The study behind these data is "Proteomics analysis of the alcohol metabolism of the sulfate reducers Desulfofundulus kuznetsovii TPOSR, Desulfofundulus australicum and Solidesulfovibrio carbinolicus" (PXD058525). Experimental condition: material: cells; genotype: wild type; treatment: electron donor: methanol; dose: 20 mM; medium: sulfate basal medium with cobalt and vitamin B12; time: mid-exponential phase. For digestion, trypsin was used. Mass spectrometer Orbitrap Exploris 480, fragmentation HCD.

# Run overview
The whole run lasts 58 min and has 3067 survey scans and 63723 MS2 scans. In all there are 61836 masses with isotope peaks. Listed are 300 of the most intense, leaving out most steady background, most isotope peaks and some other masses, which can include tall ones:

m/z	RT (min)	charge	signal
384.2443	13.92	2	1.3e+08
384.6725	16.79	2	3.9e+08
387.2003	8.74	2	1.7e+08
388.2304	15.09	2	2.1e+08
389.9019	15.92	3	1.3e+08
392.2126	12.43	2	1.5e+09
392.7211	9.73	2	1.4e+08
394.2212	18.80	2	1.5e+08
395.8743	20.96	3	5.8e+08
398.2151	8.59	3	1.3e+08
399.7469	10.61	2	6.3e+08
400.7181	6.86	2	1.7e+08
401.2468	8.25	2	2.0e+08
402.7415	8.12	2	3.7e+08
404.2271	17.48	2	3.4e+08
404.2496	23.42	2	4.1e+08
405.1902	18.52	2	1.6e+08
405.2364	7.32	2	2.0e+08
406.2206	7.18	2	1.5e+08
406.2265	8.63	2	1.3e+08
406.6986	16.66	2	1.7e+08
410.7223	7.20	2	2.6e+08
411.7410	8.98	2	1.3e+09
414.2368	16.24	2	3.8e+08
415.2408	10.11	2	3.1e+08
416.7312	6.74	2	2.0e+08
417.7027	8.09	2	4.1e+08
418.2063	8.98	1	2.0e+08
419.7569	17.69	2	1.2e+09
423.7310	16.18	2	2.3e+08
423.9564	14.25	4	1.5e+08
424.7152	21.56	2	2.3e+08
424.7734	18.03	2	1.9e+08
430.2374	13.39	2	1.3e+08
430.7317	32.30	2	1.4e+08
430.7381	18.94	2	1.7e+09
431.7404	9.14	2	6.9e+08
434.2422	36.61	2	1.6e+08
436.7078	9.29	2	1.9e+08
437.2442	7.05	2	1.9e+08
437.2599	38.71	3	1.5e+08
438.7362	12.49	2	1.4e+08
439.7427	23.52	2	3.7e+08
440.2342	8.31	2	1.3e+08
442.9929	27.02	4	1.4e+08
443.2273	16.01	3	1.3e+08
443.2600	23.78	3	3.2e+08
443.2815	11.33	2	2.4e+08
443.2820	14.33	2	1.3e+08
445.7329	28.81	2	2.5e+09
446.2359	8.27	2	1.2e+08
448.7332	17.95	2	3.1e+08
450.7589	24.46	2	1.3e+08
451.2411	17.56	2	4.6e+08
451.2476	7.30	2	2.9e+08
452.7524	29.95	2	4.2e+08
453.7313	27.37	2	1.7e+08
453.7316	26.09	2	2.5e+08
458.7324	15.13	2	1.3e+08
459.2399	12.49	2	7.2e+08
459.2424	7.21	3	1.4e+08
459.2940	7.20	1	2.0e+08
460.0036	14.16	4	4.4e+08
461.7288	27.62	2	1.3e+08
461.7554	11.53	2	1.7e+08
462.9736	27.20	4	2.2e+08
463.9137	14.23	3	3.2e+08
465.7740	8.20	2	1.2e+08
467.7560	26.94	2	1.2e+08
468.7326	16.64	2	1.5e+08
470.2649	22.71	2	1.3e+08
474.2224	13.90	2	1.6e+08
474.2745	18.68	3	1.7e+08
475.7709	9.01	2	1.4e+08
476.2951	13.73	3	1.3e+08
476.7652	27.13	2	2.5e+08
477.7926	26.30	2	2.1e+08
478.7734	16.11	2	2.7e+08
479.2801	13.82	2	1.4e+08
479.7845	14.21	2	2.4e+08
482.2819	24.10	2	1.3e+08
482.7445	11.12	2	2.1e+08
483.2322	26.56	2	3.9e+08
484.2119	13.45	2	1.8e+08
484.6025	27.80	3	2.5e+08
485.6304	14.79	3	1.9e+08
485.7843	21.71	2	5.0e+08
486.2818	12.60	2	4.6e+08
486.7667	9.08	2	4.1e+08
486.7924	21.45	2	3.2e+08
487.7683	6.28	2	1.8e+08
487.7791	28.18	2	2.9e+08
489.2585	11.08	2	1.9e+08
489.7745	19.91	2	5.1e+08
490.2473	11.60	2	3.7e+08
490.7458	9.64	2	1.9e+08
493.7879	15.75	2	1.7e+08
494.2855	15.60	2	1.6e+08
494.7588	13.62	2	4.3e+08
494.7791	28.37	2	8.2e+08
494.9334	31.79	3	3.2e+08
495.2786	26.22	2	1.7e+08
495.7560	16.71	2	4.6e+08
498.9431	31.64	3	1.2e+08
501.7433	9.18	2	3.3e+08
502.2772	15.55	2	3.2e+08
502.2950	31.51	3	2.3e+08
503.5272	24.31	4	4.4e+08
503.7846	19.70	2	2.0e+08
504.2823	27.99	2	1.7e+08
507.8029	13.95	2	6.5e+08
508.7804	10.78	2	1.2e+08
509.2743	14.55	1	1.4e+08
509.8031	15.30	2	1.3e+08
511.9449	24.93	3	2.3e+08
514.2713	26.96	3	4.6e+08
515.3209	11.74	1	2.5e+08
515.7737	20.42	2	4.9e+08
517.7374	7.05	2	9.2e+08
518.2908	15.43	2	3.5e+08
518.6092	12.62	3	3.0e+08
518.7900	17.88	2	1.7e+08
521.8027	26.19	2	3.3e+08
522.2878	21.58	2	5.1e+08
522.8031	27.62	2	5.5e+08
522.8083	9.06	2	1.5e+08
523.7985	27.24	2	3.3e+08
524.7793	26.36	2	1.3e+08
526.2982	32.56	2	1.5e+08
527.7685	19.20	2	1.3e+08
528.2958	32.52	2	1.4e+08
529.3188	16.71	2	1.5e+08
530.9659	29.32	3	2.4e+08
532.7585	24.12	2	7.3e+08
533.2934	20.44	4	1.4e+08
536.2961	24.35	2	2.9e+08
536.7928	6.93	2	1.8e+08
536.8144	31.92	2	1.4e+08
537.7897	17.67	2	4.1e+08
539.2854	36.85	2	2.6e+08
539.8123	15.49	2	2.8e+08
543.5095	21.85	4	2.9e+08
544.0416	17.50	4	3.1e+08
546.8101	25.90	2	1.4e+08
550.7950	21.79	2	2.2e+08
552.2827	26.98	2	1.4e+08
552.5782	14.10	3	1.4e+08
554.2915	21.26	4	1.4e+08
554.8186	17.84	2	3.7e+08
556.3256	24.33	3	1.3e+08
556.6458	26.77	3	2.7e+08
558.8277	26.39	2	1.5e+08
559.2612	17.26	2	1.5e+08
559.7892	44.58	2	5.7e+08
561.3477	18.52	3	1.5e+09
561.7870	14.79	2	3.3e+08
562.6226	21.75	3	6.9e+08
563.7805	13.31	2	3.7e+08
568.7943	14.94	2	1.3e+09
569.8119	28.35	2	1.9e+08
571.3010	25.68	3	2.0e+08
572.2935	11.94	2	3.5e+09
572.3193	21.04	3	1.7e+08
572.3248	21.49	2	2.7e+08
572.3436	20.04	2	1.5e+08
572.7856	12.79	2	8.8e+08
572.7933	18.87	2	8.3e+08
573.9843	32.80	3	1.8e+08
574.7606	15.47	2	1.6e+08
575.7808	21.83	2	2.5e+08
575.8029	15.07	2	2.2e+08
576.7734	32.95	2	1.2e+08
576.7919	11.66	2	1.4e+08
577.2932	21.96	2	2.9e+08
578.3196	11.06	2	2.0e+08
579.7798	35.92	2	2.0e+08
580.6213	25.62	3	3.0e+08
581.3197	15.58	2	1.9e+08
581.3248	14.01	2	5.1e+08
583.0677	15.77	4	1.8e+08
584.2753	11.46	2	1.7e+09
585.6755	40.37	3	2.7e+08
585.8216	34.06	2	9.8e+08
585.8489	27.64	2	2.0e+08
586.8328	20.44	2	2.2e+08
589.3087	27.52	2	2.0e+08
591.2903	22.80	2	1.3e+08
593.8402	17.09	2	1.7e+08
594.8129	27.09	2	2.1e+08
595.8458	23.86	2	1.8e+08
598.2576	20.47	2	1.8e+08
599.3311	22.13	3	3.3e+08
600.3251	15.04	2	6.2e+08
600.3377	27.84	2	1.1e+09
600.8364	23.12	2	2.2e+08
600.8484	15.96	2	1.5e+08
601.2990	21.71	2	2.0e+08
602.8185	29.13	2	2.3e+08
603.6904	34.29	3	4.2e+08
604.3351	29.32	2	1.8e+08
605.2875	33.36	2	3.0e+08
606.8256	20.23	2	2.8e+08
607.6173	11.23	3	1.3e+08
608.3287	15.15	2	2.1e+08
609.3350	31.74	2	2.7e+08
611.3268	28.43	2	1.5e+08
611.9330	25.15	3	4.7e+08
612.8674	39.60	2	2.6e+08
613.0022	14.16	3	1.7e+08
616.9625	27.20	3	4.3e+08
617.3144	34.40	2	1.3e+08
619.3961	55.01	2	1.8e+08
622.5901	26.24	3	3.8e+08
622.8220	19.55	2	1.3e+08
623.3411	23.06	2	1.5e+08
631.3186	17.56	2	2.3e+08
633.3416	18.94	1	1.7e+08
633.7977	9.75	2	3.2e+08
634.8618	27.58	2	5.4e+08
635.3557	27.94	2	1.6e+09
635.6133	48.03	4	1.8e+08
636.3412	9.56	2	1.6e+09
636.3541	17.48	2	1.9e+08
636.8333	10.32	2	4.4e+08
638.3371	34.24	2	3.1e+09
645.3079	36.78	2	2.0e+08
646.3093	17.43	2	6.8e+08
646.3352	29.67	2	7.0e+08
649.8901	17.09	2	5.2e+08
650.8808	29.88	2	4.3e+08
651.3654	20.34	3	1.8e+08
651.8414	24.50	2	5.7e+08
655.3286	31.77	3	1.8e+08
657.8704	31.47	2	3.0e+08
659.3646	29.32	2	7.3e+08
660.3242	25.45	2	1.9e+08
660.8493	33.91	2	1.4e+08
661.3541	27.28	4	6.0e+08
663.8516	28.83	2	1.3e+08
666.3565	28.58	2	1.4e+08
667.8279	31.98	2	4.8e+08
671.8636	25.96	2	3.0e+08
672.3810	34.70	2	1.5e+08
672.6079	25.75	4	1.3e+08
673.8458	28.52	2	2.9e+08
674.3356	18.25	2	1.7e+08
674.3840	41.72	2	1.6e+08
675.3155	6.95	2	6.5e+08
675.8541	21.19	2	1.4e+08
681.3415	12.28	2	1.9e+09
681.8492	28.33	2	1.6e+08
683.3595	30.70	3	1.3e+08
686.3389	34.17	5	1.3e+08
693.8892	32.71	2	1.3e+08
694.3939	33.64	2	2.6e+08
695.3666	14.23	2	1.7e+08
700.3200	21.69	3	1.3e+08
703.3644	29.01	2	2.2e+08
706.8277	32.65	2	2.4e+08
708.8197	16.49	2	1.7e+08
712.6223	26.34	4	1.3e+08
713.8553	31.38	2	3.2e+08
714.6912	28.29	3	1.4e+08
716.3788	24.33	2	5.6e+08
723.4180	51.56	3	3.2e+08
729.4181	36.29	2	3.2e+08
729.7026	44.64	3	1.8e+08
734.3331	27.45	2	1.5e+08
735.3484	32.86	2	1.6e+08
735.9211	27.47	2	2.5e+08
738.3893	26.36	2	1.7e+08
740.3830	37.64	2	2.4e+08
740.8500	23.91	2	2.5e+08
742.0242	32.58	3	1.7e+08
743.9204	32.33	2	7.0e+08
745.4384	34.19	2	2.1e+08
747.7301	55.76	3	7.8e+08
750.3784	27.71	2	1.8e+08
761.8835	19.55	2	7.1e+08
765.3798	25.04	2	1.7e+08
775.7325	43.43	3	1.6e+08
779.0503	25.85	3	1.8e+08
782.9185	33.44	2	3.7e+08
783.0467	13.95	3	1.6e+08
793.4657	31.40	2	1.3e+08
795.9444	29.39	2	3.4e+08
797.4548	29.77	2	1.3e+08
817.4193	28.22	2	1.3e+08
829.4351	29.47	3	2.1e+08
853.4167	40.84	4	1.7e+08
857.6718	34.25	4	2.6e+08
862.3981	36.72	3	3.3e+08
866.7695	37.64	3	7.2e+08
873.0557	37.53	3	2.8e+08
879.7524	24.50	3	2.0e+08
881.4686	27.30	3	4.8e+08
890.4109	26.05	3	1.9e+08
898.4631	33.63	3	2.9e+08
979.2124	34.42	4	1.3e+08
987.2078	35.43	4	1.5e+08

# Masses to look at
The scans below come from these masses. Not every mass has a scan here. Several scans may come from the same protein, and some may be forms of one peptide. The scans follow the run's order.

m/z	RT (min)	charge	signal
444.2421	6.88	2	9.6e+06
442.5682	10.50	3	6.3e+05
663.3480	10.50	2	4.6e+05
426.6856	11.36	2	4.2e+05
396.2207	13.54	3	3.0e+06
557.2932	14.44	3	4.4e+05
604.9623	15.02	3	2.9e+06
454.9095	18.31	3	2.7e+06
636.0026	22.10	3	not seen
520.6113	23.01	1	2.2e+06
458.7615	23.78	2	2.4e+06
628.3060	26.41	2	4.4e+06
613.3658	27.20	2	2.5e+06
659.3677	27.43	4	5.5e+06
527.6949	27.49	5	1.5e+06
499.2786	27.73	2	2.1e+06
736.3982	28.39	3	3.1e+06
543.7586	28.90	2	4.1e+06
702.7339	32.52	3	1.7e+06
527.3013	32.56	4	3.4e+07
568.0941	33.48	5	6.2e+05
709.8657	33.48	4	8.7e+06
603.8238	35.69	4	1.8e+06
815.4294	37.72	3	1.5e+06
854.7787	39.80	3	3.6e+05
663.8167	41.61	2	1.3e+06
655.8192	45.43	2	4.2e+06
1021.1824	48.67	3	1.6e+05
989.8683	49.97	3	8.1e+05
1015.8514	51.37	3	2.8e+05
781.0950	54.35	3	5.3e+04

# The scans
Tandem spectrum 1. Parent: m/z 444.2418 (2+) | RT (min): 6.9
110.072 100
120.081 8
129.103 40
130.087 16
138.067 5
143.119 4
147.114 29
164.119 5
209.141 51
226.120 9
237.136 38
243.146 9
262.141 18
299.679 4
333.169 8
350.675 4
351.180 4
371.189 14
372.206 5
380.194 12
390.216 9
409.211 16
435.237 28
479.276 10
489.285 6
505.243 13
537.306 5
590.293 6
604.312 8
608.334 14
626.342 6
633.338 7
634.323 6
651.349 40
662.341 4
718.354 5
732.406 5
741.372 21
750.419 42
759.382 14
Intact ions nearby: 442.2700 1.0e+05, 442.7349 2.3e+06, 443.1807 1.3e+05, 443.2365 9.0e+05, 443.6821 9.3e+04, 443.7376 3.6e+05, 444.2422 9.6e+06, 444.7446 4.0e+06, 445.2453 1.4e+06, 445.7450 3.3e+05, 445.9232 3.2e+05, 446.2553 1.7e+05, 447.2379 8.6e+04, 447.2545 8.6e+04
Fragment assignments: 147.114 [y1] | 262.141 [y2] | 409.211 [y3] | 537.306 [y4] | 651.349 [y5] | 750.419 [y6] | 237.136 [b2] | 351.180 [b3] | 479.276 [b4] | 626.342 [b5] | 741.372 [b6] | 371.189 [b6++] | 129.103 [y1-H2O] | 130.087 [y1-NH3] | 633.338 [y5-H2O] | 634.323 [y5-NH3] | 732.406 [y6-H2O] | 333.169 [b3-H2O] | 608.334 [b5-H2O] | 209.141 [a2] | 435.237 [prec-H2O++] | 243.146 [internal NK] | 390.216 [internal NKF] | 489.285 [internal VNKF] | 505.243 [internal NKFD] | 110.072 [immonium H] | 120.081 [immonium F]
Putative peptide: HVNKFDK, 0.99
From: Cytochrome C biosynthesis protein (C3Y92_19465, A0A4P6I5E7, Solidesulfovibrio carbinolicus)

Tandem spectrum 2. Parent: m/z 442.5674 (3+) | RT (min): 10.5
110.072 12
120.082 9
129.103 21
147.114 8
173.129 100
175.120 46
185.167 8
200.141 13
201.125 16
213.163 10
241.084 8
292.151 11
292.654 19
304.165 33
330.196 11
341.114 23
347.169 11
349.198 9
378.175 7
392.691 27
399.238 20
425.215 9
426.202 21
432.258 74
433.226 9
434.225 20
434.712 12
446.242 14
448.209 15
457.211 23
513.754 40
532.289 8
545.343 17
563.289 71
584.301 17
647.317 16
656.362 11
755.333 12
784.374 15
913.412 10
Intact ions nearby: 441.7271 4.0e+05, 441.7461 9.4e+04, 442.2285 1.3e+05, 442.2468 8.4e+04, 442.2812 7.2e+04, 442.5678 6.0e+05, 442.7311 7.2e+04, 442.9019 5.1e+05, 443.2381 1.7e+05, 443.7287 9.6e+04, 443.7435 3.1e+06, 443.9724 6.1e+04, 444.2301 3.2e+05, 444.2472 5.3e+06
Fragment assignments: 175.120 [y1] | 532.289 [y4] | 647.317 [y5] | 784.374 [y6] | 392.691 [y6++] | 913.412 [y7] | 457.211 [y7++] | 513.754 [y8++] | 563.289 [y9++] | 201.125 [b2] | 448.209 [y7-H2O++] | 173.129 [a2] | 185.167 [internal IV-CO] | 213.163 [internal IV] | 110.072 [immonium H]
Putative peptide: SIVLEHDKNDR, 0.99
From: Cytochrome C biosynthesis protein (C3Y92_19465, A0A4P6I5E7, Solidesulfovibrio carbinolicus)

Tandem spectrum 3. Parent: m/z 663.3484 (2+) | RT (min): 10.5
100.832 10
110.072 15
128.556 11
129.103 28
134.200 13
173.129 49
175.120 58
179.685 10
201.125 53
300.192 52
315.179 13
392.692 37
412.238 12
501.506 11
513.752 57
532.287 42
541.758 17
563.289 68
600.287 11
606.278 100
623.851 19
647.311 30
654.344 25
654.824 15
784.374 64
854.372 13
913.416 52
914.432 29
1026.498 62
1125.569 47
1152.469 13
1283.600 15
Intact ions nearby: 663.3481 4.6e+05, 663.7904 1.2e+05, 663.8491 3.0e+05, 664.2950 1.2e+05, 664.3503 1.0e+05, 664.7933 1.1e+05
The same neutral mass as scan 2, in a different charge state and at about the same time. Recurring here: scan 2's y1, y4, y5, y6, y6++, y7, y8++ and y9++.
Fragment assignments: 175.120 [y1] | 532.287 [y4] | 647.311 [y5] | 784.374 [y6] | 392.692 [y6++] | 913.416 [y7] | 1026.498 [y8] | 513.752 [y8++] | 1125.569 [y9] | 563.289 [y9++] | 201.125 [b2] | 300.192 [b3] | 173.129 [a2] | 654.344 [prec-H2O++] | 654.824 [prec-NH3++] | 110.072 [immonium H]
Putative peptide: SIVLEHDKNDR, 0.99
From: Cytochrome C biosynthesis protein (C3Y92_19465, A0A4P6I5E7, Solidesulfovibrio carbinolicus)

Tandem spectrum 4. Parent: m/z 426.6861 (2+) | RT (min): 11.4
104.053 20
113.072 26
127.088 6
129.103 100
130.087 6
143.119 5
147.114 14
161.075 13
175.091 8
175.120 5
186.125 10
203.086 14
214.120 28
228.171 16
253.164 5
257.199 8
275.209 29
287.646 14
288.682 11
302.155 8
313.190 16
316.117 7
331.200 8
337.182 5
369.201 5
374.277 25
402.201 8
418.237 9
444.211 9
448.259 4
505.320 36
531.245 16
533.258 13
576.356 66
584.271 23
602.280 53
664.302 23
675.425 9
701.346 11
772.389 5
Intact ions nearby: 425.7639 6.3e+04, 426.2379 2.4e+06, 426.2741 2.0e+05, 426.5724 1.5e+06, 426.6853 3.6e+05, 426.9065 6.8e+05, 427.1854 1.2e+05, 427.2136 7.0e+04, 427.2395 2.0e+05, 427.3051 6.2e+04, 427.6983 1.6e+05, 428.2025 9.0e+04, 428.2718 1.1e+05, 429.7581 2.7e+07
Fragment assignments: 147.114 [y1] | 331.200 [y3] | 418.237 [y4] | 533.258 [y5] | 664.302 [y6] | 129.103 [y1-H2O] | 130.087 [y1-NH3] | 313.190 [y3-H2O] | 161.075 [a2] | 104.053 [immonium M]
Putative peptide: GMMDSPSK, 0.99
From: Cytochrome C biosynthesis protein (C3Y92_19465, A0A4P6I5E7, Solidesulfovibrio carbinolicus)
Another precursor seems to contribute: GTKDEAVAMVKK (3+), giving 275.209 [y2] | 374.277 [y3] | 402.201 [b4] | 505.320 [y4] | 531.245 [b5] | 576.356 [y5] | 602.280 [b6] | 675.425 [y6] | 772.389 [b8]

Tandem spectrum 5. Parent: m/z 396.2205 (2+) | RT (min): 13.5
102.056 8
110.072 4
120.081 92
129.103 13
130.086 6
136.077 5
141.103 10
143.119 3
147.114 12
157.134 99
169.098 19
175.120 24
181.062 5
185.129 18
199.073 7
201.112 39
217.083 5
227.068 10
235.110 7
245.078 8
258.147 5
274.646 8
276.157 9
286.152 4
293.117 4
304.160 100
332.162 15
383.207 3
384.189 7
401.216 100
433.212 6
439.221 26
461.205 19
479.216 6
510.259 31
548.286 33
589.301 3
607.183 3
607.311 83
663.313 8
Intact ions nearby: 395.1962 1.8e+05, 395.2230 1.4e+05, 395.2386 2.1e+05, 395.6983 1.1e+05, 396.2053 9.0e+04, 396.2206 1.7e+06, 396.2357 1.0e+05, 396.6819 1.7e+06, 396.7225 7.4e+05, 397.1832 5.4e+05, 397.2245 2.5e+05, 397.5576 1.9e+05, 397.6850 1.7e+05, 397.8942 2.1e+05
Fragment assignments: 147.114 [y1] | 276.157 [y2] | 439.221 [y3] | 510.259 [y4] | 607.311 [y5] | 304.160 [y5++] | 185.129 [b2] | 129.103 [y1-H2O] | 130.086 [y1-NH3] | 258.147 [y2-H2O] | 589.301 [y5-H2O] | 157.134 [a2] | 141.103 [internal PA-CO] | 169.098 [internal PA] | 235.110 [internal AY] | 293.117 [internal YE] | 332.162 [internal PAY] | 461.205 [internal PAYE] | 102.056 [immonium E] | 136.077 [immonium Y]
Putative peptide: AIPAYEK, 0.90
From: Cytochrome C biosynthesis protein (C3Y92_19465, A0A4P6I5E7, Solidesulfovibrio carbinolicus)

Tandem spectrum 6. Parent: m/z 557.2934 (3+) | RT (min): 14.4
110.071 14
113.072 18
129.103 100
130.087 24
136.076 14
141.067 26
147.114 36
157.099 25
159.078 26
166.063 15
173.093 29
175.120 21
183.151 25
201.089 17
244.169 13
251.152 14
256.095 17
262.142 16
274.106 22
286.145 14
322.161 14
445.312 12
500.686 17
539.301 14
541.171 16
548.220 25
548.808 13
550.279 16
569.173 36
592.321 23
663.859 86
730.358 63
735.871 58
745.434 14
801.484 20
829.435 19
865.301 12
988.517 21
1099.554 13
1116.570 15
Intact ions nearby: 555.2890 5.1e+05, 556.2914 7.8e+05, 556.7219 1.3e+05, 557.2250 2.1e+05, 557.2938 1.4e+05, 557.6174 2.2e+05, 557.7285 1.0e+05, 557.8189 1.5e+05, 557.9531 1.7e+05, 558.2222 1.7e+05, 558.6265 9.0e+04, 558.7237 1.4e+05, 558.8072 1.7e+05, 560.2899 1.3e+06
Fragment assignments: no assignments
Putative peptide: unidentified

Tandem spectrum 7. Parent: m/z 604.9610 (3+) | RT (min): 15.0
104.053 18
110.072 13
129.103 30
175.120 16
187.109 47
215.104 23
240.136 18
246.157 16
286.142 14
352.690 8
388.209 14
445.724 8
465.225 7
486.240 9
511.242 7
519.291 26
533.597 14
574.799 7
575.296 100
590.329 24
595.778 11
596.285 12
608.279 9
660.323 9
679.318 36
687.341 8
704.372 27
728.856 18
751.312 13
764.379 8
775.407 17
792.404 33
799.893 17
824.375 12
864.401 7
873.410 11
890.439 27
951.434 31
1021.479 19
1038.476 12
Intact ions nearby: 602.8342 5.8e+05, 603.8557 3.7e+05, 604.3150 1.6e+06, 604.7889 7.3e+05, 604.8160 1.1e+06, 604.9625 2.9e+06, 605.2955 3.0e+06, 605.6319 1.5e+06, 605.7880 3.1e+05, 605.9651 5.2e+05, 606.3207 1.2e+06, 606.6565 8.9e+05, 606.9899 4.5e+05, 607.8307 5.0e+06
Fragment assignments: 175.120 [y1] | 519.291 [y4] | 590.329 [y5] | 704.372 [y6] | 352.690 [y6++] | 775.407 [y7] | 388.209 [y7++] | 890.439 [y8] | 445.724 [y8++] | 1021.479 [y9] | 511.242 [y9++] | 660.323 [y12++] | 728.856 [y13++] | 764.379 [y14++] | 799.893 [y15++] | 533.597 [y15+++] | 215.104 [b2] | 286.142 [b3] | 608.279 [b6] | 679.318 [b7] | 792.404 [b8] | 1038.476 [b10] | 687.341 [y6-NH3] | 873.410 [y8-NH3] | 187.109 [a2] | 104.053 [immonium M] | 110.072 [immonium H]
Putative peptide: DVAAHNALMDANASKER, 0.99
From: Spermidine synthase (C3Y92_11250, A0A4P6HMC1, Solidesulfovibrio carbinolicus)

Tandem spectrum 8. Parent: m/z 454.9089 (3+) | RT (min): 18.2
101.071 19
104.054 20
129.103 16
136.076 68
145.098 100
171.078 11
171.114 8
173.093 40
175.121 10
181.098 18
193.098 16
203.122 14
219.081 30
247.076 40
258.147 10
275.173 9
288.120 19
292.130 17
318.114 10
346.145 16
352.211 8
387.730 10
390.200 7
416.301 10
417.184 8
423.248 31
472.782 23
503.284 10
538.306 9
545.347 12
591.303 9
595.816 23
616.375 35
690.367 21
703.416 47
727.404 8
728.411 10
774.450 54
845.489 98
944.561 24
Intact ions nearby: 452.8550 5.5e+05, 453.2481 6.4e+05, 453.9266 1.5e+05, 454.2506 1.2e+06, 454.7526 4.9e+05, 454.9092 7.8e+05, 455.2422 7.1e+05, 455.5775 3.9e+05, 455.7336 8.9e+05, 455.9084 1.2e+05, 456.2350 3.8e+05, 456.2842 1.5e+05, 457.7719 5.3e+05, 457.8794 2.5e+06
Fragment assignments: 175.121 [y1] | 416.301 [y3] | 545.347 [y4] | 616.375 [y5] | 703.416 [y6] | 352.211 [y6++] | 774.450 [y7] | 387.730 [y7++] | 845.489 [y8] | 423.248 [y8++] | 944.561 [y9] | 472.782 [y9++] | 538.306 [y10++] | 595.816 [y11++] | 173.093 [b2] | 288.120 [b3] | 145.098 [a2] | 171.114 [internal VA] | 219.081 [internal DM-CO] | 247.076 [internal DM] | 258.147 [internal EK] | 318.114 [internal ADM] | 346.145 [internal DMV] | 417.184 [internal ADMV] | 104.054 [immonium M]
Putative peptide: TADMVAASAEKIR, 0.99
From: Tyrosine--tRNA ligase (tyrS, A0A4P6HU74, Solidesulfovibrio carbinolicus)

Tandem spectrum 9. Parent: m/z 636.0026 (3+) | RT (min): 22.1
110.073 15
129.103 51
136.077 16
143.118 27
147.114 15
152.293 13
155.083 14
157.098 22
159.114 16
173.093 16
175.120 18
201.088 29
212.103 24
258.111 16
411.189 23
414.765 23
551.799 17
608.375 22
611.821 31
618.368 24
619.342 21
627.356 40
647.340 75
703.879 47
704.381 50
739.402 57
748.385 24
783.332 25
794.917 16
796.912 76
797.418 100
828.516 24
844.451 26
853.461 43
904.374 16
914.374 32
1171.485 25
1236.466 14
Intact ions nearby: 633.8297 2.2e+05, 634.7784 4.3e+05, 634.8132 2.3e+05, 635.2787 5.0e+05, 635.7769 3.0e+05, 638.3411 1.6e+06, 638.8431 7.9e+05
Fragment assignments: 175.120 [y1] | 611.821 [y10++] | 647.340 [y11++] | 703.879 [y12++] | 739.402 [y13++] | 796.912 [y14++] | 853.461 [y15++] | 201.088 [b2] | 844.451 [y15-H2O++] | 411.189 [b4-H2O] | 173.093 [a2] | 110.073 [immonium H] | 704.381 [y12++ iso1] | 797.418 [y14++ iso1]
Putative peptide: EAIDALAVETAERPHQR, 0.90
From: Tyrosine--tRNA ligase (tyrS, A0A4P6HU74, Solidesulfovibrio carbinolicus)

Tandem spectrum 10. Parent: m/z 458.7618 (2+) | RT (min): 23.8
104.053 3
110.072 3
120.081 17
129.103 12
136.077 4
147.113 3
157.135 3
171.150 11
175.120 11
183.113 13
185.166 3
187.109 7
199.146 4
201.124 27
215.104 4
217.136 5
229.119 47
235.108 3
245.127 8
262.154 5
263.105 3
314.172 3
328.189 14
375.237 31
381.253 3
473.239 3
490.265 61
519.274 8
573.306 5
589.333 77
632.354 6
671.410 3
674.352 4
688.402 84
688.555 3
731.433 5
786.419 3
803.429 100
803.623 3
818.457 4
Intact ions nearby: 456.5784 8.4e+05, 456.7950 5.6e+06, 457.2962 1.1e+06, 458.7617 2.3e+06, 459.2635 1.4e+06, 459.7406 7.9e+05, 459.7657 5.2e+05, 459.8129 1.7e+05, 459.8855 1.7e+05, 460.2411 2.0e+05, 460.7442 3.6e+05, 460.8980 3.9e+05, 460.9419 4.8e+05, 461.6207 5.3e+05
Fragment assignments: 175.120 [y1] | 262.154 [y2] | 375.237 [y3] | 490.265 [y4] | 589.333 [y5] | 688.402 [y6] | 803.429 [y7] | 229.119 [b2] | 328.189 [b3] | 245.127 [y2-NH3] | 473.239 [y4-NH3] | 201.124 [a2] | 171.150 [internal VV-CO] | 187.109 [internal DV-CO] | 199.146 [internal VV] | 215.104 [internal DV] | 314.172 [internal DVV]
Putative peptide: IDVVDISR, 0.99
From: Spermidine synthase (C3Y92_11250, A0A4P6HMC1, Solidesulfovibrio carbinolicus)

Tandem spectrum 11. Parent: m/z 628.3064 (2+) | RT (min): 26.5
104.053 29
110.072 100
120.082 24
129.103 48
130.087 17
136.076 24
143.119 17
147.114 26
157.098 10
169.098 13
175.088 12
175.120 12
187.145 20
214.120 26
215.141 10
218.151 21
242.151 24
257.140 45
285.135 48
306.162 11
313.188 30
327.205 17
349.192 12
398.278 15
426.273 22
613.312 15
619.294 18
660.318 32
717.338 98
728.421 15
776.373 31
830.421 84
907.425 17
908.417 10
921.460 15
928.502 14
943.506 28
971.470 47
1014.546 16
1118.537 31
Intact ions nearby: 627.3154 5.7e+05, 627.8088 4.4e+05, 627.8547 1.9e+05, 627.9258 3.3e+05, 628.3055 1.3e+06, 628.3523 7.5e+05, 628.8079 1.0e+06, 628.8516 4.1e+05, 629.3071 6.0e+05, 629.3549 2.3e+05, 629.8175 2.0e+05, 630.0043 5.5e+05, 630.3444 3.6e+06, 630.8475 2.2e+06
Fragment assignments: 147.114 [y1] | 218.151 [y2] | 349.192 [y3] | 971.470 [y8] | 1118.537 [y9] | 285.135 [b2] | 613.312 [b5] | 776.373 [b6] | 907.425 [b7] | 129.103 [y1-H2O] | 130.087 [y1-NH3] | 257.140 [a2] | 619.294 [prec-H2O++] | 187.145 [internal TI-CO] | 215.141 [internal TI] | 104.053 [immonium M] | 110.072 [immonium H] | 120.082 [immonium F] | 136.076 [immonium Y]
Putative peptide: HFTINYMMAK, 0.99
From: Tyrosine--tRNA ligase (tyrS, A0A4P6HU74, Solidesulfovibrio carbinolicus)

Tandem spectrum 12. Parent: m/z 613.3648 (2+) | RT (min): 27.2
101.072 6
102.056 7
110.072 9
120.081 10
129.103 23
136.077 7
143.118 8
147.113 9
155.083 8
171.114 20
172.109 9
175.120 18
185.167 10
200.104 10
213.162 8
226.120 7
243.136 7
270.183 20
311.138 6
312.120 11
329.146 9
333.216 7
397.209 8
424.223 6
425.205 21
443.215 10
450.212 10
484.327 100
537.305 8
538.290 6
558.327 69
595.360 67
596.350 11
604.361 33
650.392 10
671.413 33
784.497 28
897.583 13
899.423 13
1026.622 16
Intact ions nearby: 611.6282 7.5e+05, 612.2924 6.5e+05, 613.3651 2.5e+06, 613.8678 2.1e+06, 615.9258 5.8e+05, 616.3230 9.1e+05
Fragment assignments: 147.113 [y1] | 333.216 [y3] | 558.327 [y5] | 671.413 [y6] | 784.497 [y7] | 897.583 [y8] | 1026.622 [y9] | 200.104 [b2] | 329.146 [b3] | 129.103 [y1-H2O] | 311.138 [b3-H2O] | 312.120 [b3-NH3] | 424.223 [b4-H2O] | 425.205 [b4-NH3] | 537.305 [b5-H2O] | 538.290 [b5-NH3] | 650.392 [b6-H2O] | 101.072 [a1] | 172.109 [a2] | 604.361 [prec-H2O++] | 226.120 [internal PQ] | 243.136 [internal EL] | 102.056 [immonium E]
Putative peptide: QAELLLPQSVK, 0.99
From: Spermidine synthase (C3Y92_11250, A0A4P6HMC1, Solidesulfovibrio carbinolicus)

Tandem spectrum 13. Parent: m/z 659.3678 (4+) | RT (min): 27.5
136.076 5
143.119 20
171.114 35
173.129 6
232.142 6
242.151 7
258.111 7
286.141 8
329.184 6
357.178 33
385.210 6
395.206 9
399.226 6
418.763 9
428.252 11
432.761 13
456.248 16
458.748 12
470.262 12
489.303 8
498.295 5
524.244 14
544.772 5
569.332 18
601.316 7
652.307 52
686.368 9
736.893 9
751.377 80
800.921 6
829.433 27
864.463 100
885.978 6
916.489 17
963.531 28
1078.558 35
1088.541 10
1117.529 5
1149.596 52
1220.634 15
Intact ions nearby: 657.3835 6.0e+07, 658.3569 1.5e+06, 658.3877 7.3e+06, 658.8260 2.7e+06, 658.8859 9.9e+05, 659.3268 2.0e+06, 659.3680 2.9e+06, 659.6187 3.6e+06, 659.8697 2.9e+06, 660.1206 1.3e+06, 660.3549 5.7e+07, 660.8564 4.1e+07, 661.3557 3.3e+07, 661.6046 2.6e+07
Fragment assignments: 916.489 [y8] | 458.748 [y8++] | 1088.541 [y10] | 544.772 [y10++] | 601.316 [y11++] | 686.368 [y13++] | 736.893 [y14++] | 800.921 [y16++] | 829.433 [y17++] | 885.978 [y18++] | 432.761 [b8++] | 489.303 [b9++]
Putative peptide: AGHKPLFLLGGATGLIGDPSGKDKER, 0.90
From: Tyrosine--tRNA ligase (tyrS, A0A4P6HU74, Solidesulfovibrio carbinolicus)

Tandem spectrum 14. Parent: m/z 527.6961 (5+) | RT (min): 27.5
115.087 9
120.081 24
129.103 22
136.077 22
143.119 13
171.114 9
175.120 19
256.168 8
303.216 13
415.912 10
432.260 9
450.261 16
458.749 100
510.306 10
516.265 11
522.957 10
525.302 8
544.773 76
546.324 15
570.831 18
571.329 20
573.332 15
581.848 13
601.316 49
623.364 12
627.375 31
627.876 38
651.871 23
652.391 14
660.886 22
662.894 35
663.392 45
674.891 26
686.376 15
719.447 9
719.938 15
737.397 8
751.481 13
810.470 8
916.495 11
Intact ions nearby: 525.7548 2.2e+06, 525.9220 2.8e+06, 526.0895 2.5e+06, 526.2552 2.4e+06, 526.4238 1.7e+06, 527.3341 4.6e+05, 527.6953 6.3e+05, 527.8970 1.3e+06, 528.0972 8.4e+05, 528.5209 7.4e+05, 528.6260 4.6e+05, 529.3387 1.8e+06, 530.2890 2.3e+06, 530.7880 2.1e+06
The same neutral mass as scan 13, in a different charge state and at about the same time. The peaks in common include that scan's y8, y8++, y10++, y11++ and y13++.
Fragment assignments: 175.120 [y1] | 432.260 [y3] | 916.495 [y8] | 458.749 [y8++] | 516.265 [y9++] | 544.773 [y10++] | 601.316 [y11++] | 686.376 [y13++] | 546.324 [b11++] | 581.848 [b12++] | 660.886 [b14++] | 573.332 [b12-NH3++] | 623.364 [b13-H2O++] | 651.871 [b14-H2O++] | 143.119 [internal LG-CO] | 171.114 [internal LG] | 120.081 [immonium F]
Putative peptide: AGHKPLFLLGGATGLIGDPSGKDKER, 0.90
From: Tyrosine--tRNA ligase (tyrS, A0A4P6HU74, Solidesulfovibrio carbinolicus)

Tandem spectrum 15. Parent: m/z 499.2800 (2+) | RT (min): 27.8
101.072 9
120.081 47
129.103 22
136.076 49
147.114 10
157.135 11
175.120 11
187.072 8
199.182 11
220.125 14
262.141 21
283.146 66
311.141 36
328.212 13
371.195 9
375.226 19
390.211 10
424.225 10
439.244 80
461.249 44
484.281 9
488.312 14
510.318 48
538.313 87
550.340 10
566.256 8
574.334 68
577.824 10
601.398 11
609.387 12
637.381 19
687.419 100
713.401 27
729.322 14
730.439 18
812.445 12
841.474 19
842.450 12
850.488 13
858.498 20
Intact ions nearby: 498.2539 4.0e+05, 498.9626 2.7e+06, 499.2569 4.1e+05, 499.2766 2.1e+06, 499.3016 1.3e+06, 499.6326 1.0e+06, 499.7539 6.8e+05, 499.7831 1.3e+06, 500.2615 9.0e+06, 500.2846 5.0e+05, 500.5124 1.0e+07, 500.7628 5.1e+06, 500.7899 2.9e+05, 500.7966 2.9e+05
Fragment assignments: 175.120 [y1] | 390.211 [y3] | 461.249 [y4] | 574.334 [y5] | 687.419 [y6] | 850.488 [y7] | 311.141 [b2] | 424.225 [b3] | 283.146 [a2] | 101.072 [immonium Q] | 120.081 [immonium F] | 136.076 [immonium Y]
Putative peptide: FYLLASQR, 0.99
From: Spermidine synthase (C3Y92_11250, A0A4P6HMC1, Solidesulfovibrio carbinolicus)
Another precursor seems to contribute: RGPQVVQELLIDK (3+), giving 147.114 [y1] | 262.141 [y2] | 375.226 [y3] | 439.244 [b4] | 488.312 [y4] | 538.313 [b5] | 601.398 [y5] | 637.381 [b6] | 730.439 [y6] | 858.498 [y7]

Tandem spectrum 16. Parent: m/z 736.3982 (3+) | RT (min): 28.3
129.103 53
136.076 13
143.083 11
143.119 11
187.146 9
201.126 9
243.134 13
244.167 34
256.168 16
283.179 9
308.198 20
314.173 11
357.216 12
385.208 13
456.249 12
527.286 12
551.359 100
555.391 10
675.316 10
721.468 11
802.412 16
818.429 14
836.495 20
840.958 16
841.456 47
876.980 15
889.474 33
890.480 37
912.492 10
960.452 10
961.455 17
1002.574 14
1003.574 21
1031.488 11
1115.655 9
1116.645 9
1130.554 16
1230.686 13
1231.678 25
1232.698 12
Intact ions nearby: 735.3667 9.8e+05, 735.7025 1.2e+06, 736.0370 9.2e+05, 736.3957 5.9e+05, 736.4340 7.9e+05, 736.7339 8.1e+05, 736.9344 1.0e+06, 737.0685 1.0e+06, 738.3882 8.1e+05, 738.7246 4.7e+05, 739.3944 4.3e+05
Fragment assignments: 244.167 [y2] | 551.359 [y5] | 721.468 [y7] | 836.495 [y8] | 840.958 [y16++] | 143.083 [b2] | 256.168 [b3] | 385.208 [b4] | 456.249 [b5] | 527.286 [b6] | 129.103 [y1-H2O] | 357.216 [a4] | 283.179 [internal PGK] | 308.198 [internal PPL] | 314.173 [internal ALE] | 675.316 [internal PGKNYD] | 136.076 [immonium Y]
Putative peptide: AALEAAPGKNYDGLDAVPPLPK, 0.90
From: Tyrosine--tRNA ligase (tyrS, A0A4P6HU74, Solidesulfovibrio carbinolicus)

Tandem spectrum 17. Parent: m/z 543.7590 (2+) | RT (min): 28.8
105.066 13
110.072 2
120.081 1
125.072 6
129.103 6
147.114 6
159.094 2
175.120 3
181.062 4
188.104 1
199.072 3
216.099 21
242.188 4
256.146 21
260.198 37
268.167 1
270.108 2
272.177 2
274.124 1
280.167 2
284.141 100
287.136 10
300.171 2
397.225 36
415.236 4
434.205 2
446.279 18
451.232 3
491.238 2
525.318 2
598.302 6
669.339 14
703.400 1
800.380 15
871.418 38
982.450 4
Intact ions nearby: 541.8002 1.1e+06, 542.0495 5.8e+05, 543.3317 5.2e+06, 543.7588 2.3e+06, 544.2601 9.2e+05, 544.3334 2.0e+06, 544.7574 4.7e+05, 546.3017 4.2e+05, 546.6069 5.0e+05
Fragment assignments: 175.120 [y1] | 451.232 [y3] | 598.302 [y4] | 669.339 [y5] | 800.380 [y6] | 871.418 [y7] | 216.099 [b2] | 287.136 [b3] | 434.205 [y3-NH3] | 982.450 [y8-NH3] | 491.238 [y8-H2O++] | 199.072 [b2-NH3] | 270.108 [b3-NH3] | 188.104 [a2] | 274.124 [internal AMA] | 120.081 [immonium F]
Putative peptide: SQAMAFFER, 0.99
From: Tyrosine--tRNA ligase (tyrS, A0A4P6HU74, Solidesulfovibrio carbinolicus)

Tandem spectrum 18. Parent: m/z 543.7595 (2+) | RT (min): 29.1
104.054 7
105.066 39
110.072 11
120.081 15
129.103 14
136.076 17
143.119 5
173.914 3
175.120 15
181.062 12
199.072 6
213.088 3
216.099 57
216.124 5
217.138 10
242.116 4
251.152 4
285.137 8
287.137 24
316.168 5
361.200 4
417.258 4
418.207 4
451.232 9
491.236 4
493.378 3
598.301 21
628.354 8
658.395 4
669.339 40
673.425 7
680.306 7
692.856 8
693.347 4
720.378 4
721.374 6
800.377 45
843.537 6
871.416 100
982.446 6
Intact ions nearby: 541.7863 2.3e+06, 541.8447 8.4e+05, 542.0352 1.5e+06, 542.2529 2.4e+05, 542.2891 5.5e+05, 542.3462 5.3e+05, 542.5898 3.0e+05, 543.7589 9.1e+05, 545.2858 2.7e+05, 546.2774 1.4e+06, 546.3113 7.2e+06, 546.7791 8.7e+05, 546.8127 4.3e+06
The same precursor as scan 17 and at about the same time. Recurring here: scan 17's b2, b3, y1, y3, y4, y5, y6 and y7.
Fragment assignments: 175.120 [y1] | 451.232 [y3] | 598.301 [y4] | 669.339 [y5] | 800.377 [y6] | 871.416 [y7] | 216.099 [b2] | 287.137 [b3] | 982.446 [y8-NH3] | 491.236 [y8-H2O++] | 199.072 [b2-NH3] | 104.054 [immonium M] | 120.081 [immonium F]
Putative peptide: SQAMAFFER, 0.99
From: Tyrosine--tRNA ligase (tyrS, A0A4P6HU74, Solidesulfovibrio carbinolicus)

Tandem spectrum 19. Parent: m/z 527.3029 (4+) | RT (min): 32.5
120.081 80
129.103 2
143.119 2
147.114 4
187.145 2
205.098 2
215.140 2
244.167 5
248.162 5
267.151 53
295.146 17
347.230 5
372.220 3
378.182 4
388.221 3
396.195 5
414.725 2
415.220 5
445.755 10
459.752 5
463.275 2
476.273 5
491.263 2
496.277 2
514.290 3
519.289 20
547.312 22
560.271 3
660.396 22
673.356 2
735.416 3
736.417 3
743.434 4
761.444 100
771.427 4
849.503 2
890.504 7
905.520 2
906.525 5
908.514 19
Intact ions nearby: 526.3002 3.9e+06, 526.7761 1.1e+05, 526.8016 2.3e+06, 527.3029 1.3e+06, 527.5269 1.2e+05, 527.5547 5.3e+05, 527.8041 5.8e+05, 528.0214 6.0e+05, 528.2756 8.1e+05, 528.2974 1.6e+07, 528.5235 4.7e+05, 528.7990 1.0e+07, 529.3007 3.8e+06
Fragment assignments: 147.114 [y1] | 388.221 [y4] | 560.271 [y6] | 673.356 [y7] | 908.514 [b19++] | 129.103 [y1-H2O] | 120.081 [immonium F]
Putative peptide: AGHKPLFLLGGATGLIGDPSGK, 0.90
From: Tyrosine--tRNA ligase (tyrS, A0A4P6HU74, Solidesulfovibrio carbinolicus)
Another precursor seems to contribute: FFTLAEVTK (2+), giving 248.162 [y2] | 295.146 [b2] | 347.230 [y3] | 396.195 [b3] | 476.273 [y4] | 547.312 [y5] | 660.396 [y6] | 761.444 [y7]

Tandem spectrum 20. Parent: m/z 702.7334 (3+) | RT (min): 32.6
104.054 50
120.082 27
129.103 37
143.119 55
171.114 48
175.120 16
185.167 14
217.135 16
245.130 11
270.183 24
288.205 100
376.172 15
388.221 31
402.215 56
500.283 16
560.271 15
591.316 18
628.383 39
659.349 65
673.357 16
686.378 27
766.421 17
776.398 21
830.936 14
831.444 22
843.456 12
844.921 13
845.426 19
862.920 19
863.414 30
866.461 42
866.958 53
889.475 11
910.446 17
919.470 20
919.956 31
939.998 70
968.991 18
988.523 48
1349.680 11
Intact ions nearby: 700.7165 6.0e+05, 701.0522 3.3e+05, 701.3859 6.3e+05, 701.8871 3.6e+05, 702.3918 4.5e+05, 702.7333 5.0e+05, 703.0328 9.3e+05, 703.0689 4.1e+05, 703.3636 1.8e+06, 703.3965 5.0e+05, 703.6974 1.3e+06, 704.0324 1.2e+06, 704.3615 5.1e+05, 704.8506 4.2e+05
Same neutral mass as scan 19, at another charge and at about the same time. Recurring here: that scan's y4, y6 and y7.
Fragment assignments: 388.221 [y4] | 560.271 [y6] | 673.357 [y7] | 843.456 [y9] | 129.103 [y1-H2O] | 120.082 [immonium F]
Putative peptide: AGHKPLFLLGGATGLIGDPSGK, 0.60 / other, 0.40
From: Tyrosine--tRNA ligase (tyrS, A0A4P6HU74, Solidesulfovibrio carbinolicus), if the peptide is right

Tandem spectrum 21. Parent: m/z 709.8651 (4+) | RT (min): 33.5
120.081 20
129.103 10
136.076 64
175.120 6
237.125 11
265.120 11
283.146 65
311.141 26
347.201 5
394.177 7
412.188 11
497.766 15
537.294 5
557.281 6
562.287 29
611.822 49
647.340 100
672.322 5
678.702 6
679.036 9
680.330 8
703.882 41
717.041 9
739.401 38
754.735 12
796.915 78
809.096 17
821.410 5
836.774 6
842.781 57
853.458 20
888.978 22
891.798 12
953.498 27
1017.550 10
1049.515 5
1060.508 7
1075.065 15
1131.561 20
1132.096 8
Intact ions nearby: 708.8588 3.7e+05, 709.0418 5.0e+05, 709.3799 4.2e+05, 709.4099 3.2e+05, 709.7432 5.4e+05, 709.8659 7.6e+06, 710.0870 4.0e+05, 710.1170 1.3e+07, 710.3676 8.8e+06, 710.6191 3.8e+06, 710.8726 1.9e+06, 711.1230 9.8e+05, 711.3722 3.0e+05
Relative to scan 9, this peptide measures about 930.45 Da heavier. Recurring here: that scan's y1, y10++, y11++, y12++, y13++, y14++ and y15++.
Fragment assignments: 175.120 [y1] | 537.294 [y4] | 347.201 [y5++] | 497.766 [y8++] | 562.287 [y9++] | 611.822 [y10++] | 647.340 [y11++] | 703.882 [y12++] | 739.401 [y13++] | 796.915 [y14++] | 853.458 [y15++] | 888.978 [y16++] | 953.498 [y17++] | 1017.550 [y18++] | 678.702 [y18+++] | 1075.065 [y19++] | 717.041 [y19+++] | 754.735 [y20+++] | 809.096 [y21+++] | 842.781 [y22+++] | 891.798 [y23+++] | 311.141 [b2] | 412.188 [b3] | 1060.508 [b8] | 680.330 [b11++] | 394.177 [b3-H2O] | 283.146 [a2] | 237.125 [internal TY-CO] | 265.120 [internal TY] | 120.081 [immonium F] | 136.076 [immonium Y] | 679.036 [y18+++ iso1]
Putative peptide: YFTYLDKEAIDALAVETAERPHQR, 0.99
From: Tyrosine--tRNA ligase (tyrS, A0A4P6HU74, Solidesulfovibrio carbinolicus)

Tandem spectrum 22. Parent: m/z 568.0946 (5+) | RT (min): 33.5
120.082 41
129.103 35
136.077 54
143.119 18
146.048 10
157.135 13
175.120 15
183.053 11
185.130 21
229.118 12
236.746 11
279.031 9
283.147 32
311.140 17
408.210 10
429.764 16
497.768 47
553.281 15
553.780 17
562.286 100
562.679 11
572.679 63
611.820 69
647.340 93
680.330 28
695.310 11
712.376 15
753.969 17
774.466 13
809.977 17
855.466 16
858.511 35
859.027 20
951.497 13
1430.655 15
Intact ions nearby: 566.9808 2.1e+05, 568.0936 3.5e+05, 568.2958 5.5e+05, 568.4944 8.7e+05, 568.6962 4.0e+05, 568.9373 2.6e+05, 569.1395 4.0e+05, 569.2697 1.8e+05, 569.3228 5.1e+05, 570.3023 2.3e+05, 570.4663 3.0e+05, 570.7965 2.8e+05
The same neutral mass as scan 21, at another charge and at about the same time. The peaks in common include that scan's b2, b11++, y1, y8++, y9++, y10++ and y11++.
Fragment assignments: 175.120 [y1] | 497.768 [y8++] | 562.286 [y9++] | 611.820 [y10++] | 647.340 [y11++] | 311.140 [b2] | 680.330 [b11++] | 553.281 [y9-H2O++] | 283.147 [a2] | 157.135 [internal AI-CO] | 185.130 [internal AI] | 229.118 [internal LD] | 120.082 [immonium F] | 136.077 [immonium Y] | 553.780 [y9-H2O++ iso1]
Putative peptide: YFTYLDKEAIDALAVETAERPHQR, 0.90
From: Tyrosine--tRNA ligase (tyrS, A0A4P6HU74, Solidesulfovibrio carbinolicus)

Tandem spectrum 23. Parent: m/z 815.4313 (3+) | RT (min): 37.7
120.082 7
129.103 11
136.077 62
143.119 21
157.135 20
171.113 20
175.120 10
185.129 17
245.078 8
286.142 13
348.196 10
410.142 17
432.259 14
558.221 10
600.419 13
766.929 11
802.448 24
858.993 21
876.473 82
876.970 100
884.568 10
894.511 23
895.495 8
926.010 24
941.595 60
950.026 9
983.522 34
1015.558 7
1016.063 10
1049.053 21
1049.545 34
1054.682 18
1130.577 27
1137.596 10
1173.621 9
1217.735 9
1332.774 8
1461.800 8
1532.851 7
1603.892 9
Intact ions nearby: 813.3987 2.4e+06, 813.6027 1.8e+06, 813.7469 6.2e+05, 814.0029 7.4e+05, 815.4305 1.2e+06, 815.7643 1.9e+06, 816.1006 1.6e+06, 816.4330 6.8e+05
Fragment assignments: 600.419 [y5] | 884.568 [y8] | 941.595 [y9] | 1054.682 [y10] | 1217.735 [y11] | 1332.774 [y12] | 1461.800 [y13] | 1532.851 [y14] | 766.929 [y14++] | 1603.892 [y15] | 802.448 [y15++] | 858.993 [y16++] | 894.511 [y17++] | 1015.558 [y19++] | 1137.596 [y21++] | 171.113 [b2] | 286.142 [b3] | 129.103 [y1-H2O] | 950.026 [y18-NH3++] | 143.119 [a2] | 157.135 [internal AL-CO] | 185.129 [internal AL] | 245.078 [internal DE] | 136.077 [immonium Y] | 1016.063 [y19++ iso1]
Putative peptide: VADENQALAAEDYIGGNIALLRK, 0.99
From: Tyrosine--tRNA ligase (tyrS, A0A4P6HU74, Solidesulfovibrio carbinolicus)

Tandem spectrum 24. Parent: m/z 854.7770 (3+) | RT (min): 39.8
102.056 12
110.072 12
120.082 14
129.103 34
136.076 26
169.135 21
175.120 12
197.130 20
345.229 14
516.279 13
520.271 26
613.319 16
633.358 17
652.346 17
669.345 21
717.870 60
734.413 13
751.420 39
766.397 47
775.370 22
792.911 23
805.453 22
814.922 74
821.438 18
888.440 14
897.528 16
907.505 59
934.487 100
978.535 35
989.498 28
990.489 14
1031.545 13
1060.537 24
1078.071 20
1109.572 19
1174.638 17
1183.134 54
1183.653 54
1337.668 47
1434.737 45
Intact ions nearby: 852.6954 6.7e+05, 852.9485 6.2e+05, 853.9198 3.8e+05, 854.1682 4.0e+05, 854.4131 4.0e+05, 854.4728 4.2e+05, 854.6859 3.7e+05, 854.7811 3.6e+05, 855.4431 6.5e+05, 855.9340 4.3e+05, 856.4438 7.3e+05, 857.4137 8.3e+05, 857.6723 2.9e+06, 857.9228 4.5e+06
Fragment assignments: 175.120 [y1] | 652.346 [y5] | 751.420 [y6] | 907.505 [y8] | 978.535 [y9] | 1109.572 [y10] | 1337.668 [y12] | 669.345 [y12++] | 1434.737 [y13] | 717.870 [y13++] | 766.397 [y14++] | 814.922 [y15++] | 520.271 [b4] | 633.358 [b5] | 734.413 [b6] | 805.453 [b7] | 934.487 [b8] | 1031.545 [b9] | 516.279 [b9++] | 613.319 [b11++] | 792.911 [b14++] | 1060.537 [b20-H2O++] | 102.056 [immonium E] | 136.076 [immonium Y]
Putative peptide: KYDIITAEPPPPMMAGVVNLYSR, 0.99
From: Spermidine synthase (C3Y92_11250, A0A4P6HMC1, Solidesulfovibrio carbinolicus)

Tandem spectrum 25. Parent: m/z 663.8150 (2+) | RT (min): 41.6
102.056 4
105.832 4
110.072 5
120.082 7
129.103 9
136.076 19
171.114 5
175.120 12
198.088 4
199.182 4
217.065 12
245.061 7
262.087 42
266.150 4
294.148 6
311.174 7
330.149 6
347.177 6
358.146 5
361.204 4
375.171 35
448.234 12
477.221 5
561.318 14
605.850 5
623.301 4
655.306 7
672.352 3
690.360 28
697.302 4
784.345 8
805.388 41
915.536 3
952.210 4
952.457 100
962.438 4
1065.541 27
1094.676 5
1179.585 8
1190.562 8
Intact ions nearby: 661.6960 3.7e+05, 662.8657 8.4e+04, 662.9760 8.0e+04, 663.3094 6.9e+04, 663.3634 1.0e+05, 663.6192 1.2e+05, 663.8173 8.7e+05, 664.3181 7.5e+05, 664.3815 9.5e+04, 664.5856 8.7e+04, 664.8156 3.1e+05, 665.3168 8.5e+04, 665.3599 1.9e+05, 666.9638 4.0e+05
Fragment assignments: 175.120 [y1] | 361.204 [y2] | 448.234 [y3] | 561.318 [y4] | 690.360 [y5] | 805.388 [y6] | 952.457 [y7] | 1065.541 [y8] | 1179.585 [y9] | 262.087 [b2] | 375.171 [b3] | 672.352 [y5-H2O] | 198.088 [b2-CH4SO] | 245.061 [b2-NH3] | 311.174 [b3-CH4SO] | 358.146 [b3-NH3] | 347.177 [a3] | 655.306 [prec-NH3++] | 102.056 [immonium E] | 120.082 [immonium F]
Putative peptide: M[+15.9949]NIFDELSWR, 0.99
From: Tyrosine--tRNA ligase (tyrS, A0A4P6HU74, Solidesulfovibrio carbinolicus)

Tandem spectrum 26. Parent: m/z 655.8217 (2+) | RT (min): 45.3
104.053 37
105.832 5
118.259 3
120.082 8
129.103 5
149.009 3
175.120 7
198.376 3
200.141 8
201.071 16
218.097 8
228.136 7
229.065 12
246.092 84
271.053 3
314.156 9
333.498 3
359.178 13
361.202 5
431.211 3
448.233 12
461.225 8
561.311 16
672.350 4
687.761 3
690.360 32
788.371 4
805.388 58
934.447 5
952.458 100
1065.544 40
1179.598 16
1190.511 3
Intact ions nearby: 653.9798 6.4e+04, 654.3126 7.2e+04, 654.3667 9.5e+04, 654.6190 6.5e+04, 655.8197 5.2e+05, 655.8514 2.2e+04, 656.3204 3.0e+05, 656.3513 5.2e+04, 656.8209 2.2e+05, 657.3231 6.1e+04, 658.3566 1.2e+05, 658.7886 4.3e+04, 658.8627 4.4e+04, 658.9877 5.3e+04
Compared with scan 25, this peptide measures about 15.99 Da lighter. Shared peaks include scan 25's y2, y3, y4, y5, y6, y7, y8 and y9. Moved by the same mass: that scan's b3 to 359.178.
Fragment assignments: 175.120 [y1] | 361.202 [y2] | 448.233 [y3] | 561.311 [y4] | 690.360 [y5] | 805.388 [y6] | 952.458 [y7] | 1065.544 [y8] | 1179.598 [y9] | 246.092 [b2] | 359.178 [b3] | 431.211 [y3-NH3] | 672.350 [y5-H2O] | 788.371 [y6-NH3] | 934.447 [y7-H2O] | 229.065 [b2-NH3] | 218.097 [a2] | 200.141 [internal NI-CO] | 228.136 [internal NI] | 104.053 [immonium M] | 120.082 [immonium F]
Putative peptide: MNIFDELSWR, 0.99
From: Tyrosine--tRNA ligase (tyrS, A0A4P6HU74, Solidesulfovibrio carbinolicus)

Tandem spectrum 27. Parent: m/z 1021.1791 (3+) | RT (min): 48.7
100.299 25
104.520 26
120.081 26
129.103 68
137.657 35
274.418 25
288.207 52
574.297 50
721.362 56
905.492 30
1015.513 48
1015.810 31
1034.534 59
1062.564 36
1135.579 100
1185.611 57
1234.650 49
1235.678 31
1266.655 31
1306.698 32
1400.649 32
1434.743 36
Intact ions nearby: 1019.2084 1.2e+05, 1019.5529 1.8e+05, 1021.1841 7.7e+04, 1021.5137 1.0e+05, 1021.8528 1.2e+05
Fragment assignments: 288.207 [y2] | 574.297 [y6] | 721.362 [y7] | 905.492 [y9] | 1034.534 [y10] | 1135.579 [y11] | 1234.650 [y12] | 1434.743 [y14] | 1400.649 [b13] | 1015.513 [prec-NH3+++] | 120.081 [immonium F]
Putative peptide: ETTTM[+15.9949]IHGAEELAKVEAVTEALFGGGDLR, 0.90
From: Tyrosine--tRNA ligase (tyrS, A0A4P6HU74, Solidesulfovibrio carbinolicus)

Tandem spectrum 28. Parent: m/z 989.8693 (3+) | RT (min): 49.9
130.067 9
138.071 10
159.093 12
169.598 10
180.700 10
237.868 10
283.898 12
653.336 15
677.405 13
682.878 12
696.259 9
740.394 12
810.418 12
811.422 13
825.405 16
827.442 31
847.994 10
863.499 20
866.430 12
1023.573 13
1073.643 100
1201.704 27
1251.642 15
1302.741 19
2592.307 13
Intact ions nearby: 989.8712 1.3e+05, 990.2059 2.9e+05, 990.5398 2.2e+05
Fragment assignments: 677.405 [y5] | 863.499 [y7] | 1073.643 [y9] | 1201.704 [y10] | 1302.741 [y11] | 827.442 [b8] | 1023.573 [b10] | 1251.642 [b12] | 682.878 [b13++] | 740.394 [b14++] | 810.418 [b8-NH3] | 159.093 [immonium W]
Putative peptide: QGVADRVTPVNNLDWTQPISVIEFLR, 0.90
From: Tyrosine--tRNA ligase (tyrS, A0A4P6HU74, Solidesulfovibrio carbinolicus)

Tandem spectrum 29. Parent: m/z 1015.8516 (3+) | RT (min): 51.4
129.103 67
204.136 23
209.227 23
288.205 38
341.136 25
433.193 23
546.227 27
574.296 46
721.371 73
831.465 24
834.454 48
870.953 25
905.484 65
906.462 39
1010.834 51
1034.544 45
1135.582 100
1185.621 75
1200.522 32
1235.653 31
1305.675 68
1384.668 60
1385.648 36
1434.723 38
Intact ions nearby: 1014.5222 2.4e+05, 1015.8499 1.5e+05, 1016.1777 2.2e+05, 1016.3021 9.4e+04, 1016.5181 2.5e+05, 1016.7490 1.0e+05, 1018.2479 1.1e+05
Compared with scan 27, this peptide measures about 15.98 Da lighter. Shared peaks include scan 27's y2, y6, y7, y9, y10, y11 and y14. Shifted by that mass: that scan's b13 to 1384.668.
Fragment assignments: 288.205 [y2] | 574.296 [y6] | 721.371 [y7] | 834.454 [y8] | 905.484 [y9] | 1034.544 [y10] | 1135.582 [y11] | 1305.675 [y13] | 1434.723 [y14] | 831.465 [y16++] | 433.193 [b4] | 1200.522 [b11] | 1384.668 [b13] | 906.462 [b17++] | 546.227 [b5-H2O]
Putative peptide: ETTTMIHGAEELAKVEAVTEALFGGGDLR, 0.90
From: Tyrosine--tRNA ligase (tyrS, A0A4P6HU74, Solidesulfovibrio carbinolicus)

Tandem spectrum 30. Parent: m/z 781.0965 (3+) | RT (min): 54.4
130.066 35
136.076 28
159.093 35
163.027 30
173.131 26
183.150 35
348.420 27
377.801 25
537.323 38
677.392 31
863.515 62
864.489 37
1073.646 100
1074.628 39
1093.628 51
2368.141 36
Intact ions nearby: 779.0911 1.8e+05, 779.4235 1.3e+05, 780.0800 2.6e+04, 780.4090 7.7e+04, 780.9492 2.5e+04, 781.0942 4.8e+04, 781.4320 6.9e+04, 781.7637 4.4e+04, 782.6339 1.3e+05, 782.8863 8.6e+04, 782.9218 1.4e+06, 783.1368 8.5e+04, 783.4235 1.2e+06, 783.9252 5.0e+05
Compared with scan 28, this peptide measures about 626.32 Da lighter. The peaks in common include scan 28's y5, y7 and y9.
Fragment assignments: 677.392 [y5] | 863.515 [y7] | 1073.646 [y9] | 537.323 [y9++] | 173.131 [a2] | 159.093 [immonium W]
Putative peptide: VTPVNNLDWTQPISVIEFLR, 0.60 / other, 0.40
From: Tyrosine--tRNA ligase (tyrS, A0A4P6HU74, Solidesulfovibrio carbinolicus), if the peptide is right

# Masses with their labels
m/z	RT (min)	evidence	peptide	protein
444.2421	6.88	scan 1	HVNKFDK	Cytochrome C biosynthesis protein (A0A4P6I5E7)
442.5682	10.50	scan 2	SIVLEHDKNDR	Cytochrome C biosynthesis protein (A0A4P6I5E7)
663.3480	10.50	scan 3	SIVLEHDKNDR	Cytochrome C biosynthesis protein (A0A4P6I5E7)
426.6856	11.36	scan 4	GMMDSPSK	Cytochrome C biosynthesis protein (A0A4P6I5E7)
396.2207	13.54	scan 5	AIPAYEK	Cytochrome C biosynthesis protein (A0A4P6I5E7)
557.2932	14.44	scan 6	no label	-
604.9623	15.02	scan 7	DVAAHNALMDANASKER	Spermidine synthase (A0A4P6HMC1)
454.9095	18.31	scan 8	TADMVAASAEKIR	tyrS
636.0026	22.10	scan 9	EAIDALAVETAERPHQR	tyrS
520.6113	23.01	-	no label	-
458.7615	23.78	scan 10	IDVVDISR	Spermidine synthase (A0A4P6HMC1)
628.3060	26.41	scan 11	HFTINYMMAK	tyrS
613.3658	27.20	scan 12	QAELLLPQSVK	Spermidine synthase (A0A4P6HMC1)
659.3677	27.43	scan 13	AGHKPLFLLGGATGLIGDPSGKDKER	tyrS
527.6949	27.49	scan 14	AGHKPLFLLGGATGLIGDPSGKDKER	tyrS
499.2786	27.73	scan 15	FYLLASQR	Spermidine synthase (A0A4P6HMC1)
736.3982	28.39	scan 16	AALEAAPGKNYDGLDAVPPLPK	tyrS
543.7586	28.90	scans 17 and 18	SQAMAFFER	tyrS
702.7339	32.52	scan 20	AGHKPLFLLGGATGLIGDPSGK (uncertain)	tyrS, if the peptide is right
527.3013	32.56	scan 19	AGHKPLFLLGGATGLIGDPSGK	tyrS
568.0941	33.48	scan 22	YFTYLDKEAIDALAVETAERPHQR	tyrS
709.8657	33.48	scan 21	YFTYLDKEAIDALAVETAERPHQR	tyrS
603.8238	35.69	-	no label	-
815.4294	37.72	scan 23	VADENQALAAEDYIGGNIALLRK	tyrS
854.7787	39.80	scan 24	KYDIITAEPPPPMMAGVVNLYSR	Spermidine synthase (A0A4P6HMC1)
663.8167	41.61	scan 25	M[+15.9949]NIFDELSWR	tyrS
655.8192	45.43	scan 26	MNIFDELSWR	tyrS
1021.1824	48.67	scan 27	ETTTM[+15.9949]IHGAEELAKVEAVTEALFGGGDLR	tyrS
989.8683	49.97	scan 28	QGVADRVTPVNNLDWTQPISVIEFLR	tyrS
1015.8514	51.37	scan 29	ETTTMIHGAEELAKVEAVTEALFGGGDLR	tyrS
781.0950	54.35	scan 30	VTPVNNLDWTQPISVIEFLR (uncertain)	tyrS, if the peptide is right

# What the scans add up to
- Scans 1, 2, 3, 4 and 5: 4 peptides of Cytochrome C biosynthesis protein (C3Y92_19465, A0A4P6I5E7, Solidesulfovibrio carbinolicus). These scans cover residues 36-43, 106-112, 133-139 and 162-172 of its 206 residues.
- Scans 7, 10, 12, 15 and 24: 5 peptides of Spermidine synthase (C3Y92_11250, A0A4P6HMC1, Solidesulfovibrio carbinolicus). These scans cover residues 564-571, 603-633, 770-786 and 792-802 of its 957 residues.
- Scans 8, 9, 11, 13, 14, 16, 17, 18, 19, 21, 22, 23, 25, 26, 27, 28 and 29: 12 peptides of Tyrosine--tRNA ligase (tyrS, A0A4P6HU74, Solidesulfovibrio carbinolicus). These scans cover residues 1-10, 61-86, 90-137, 142-151, 271-294, 303-331, 340-361 and 391-413 of its 425 residues. Scans 20 and 30 may belong here too.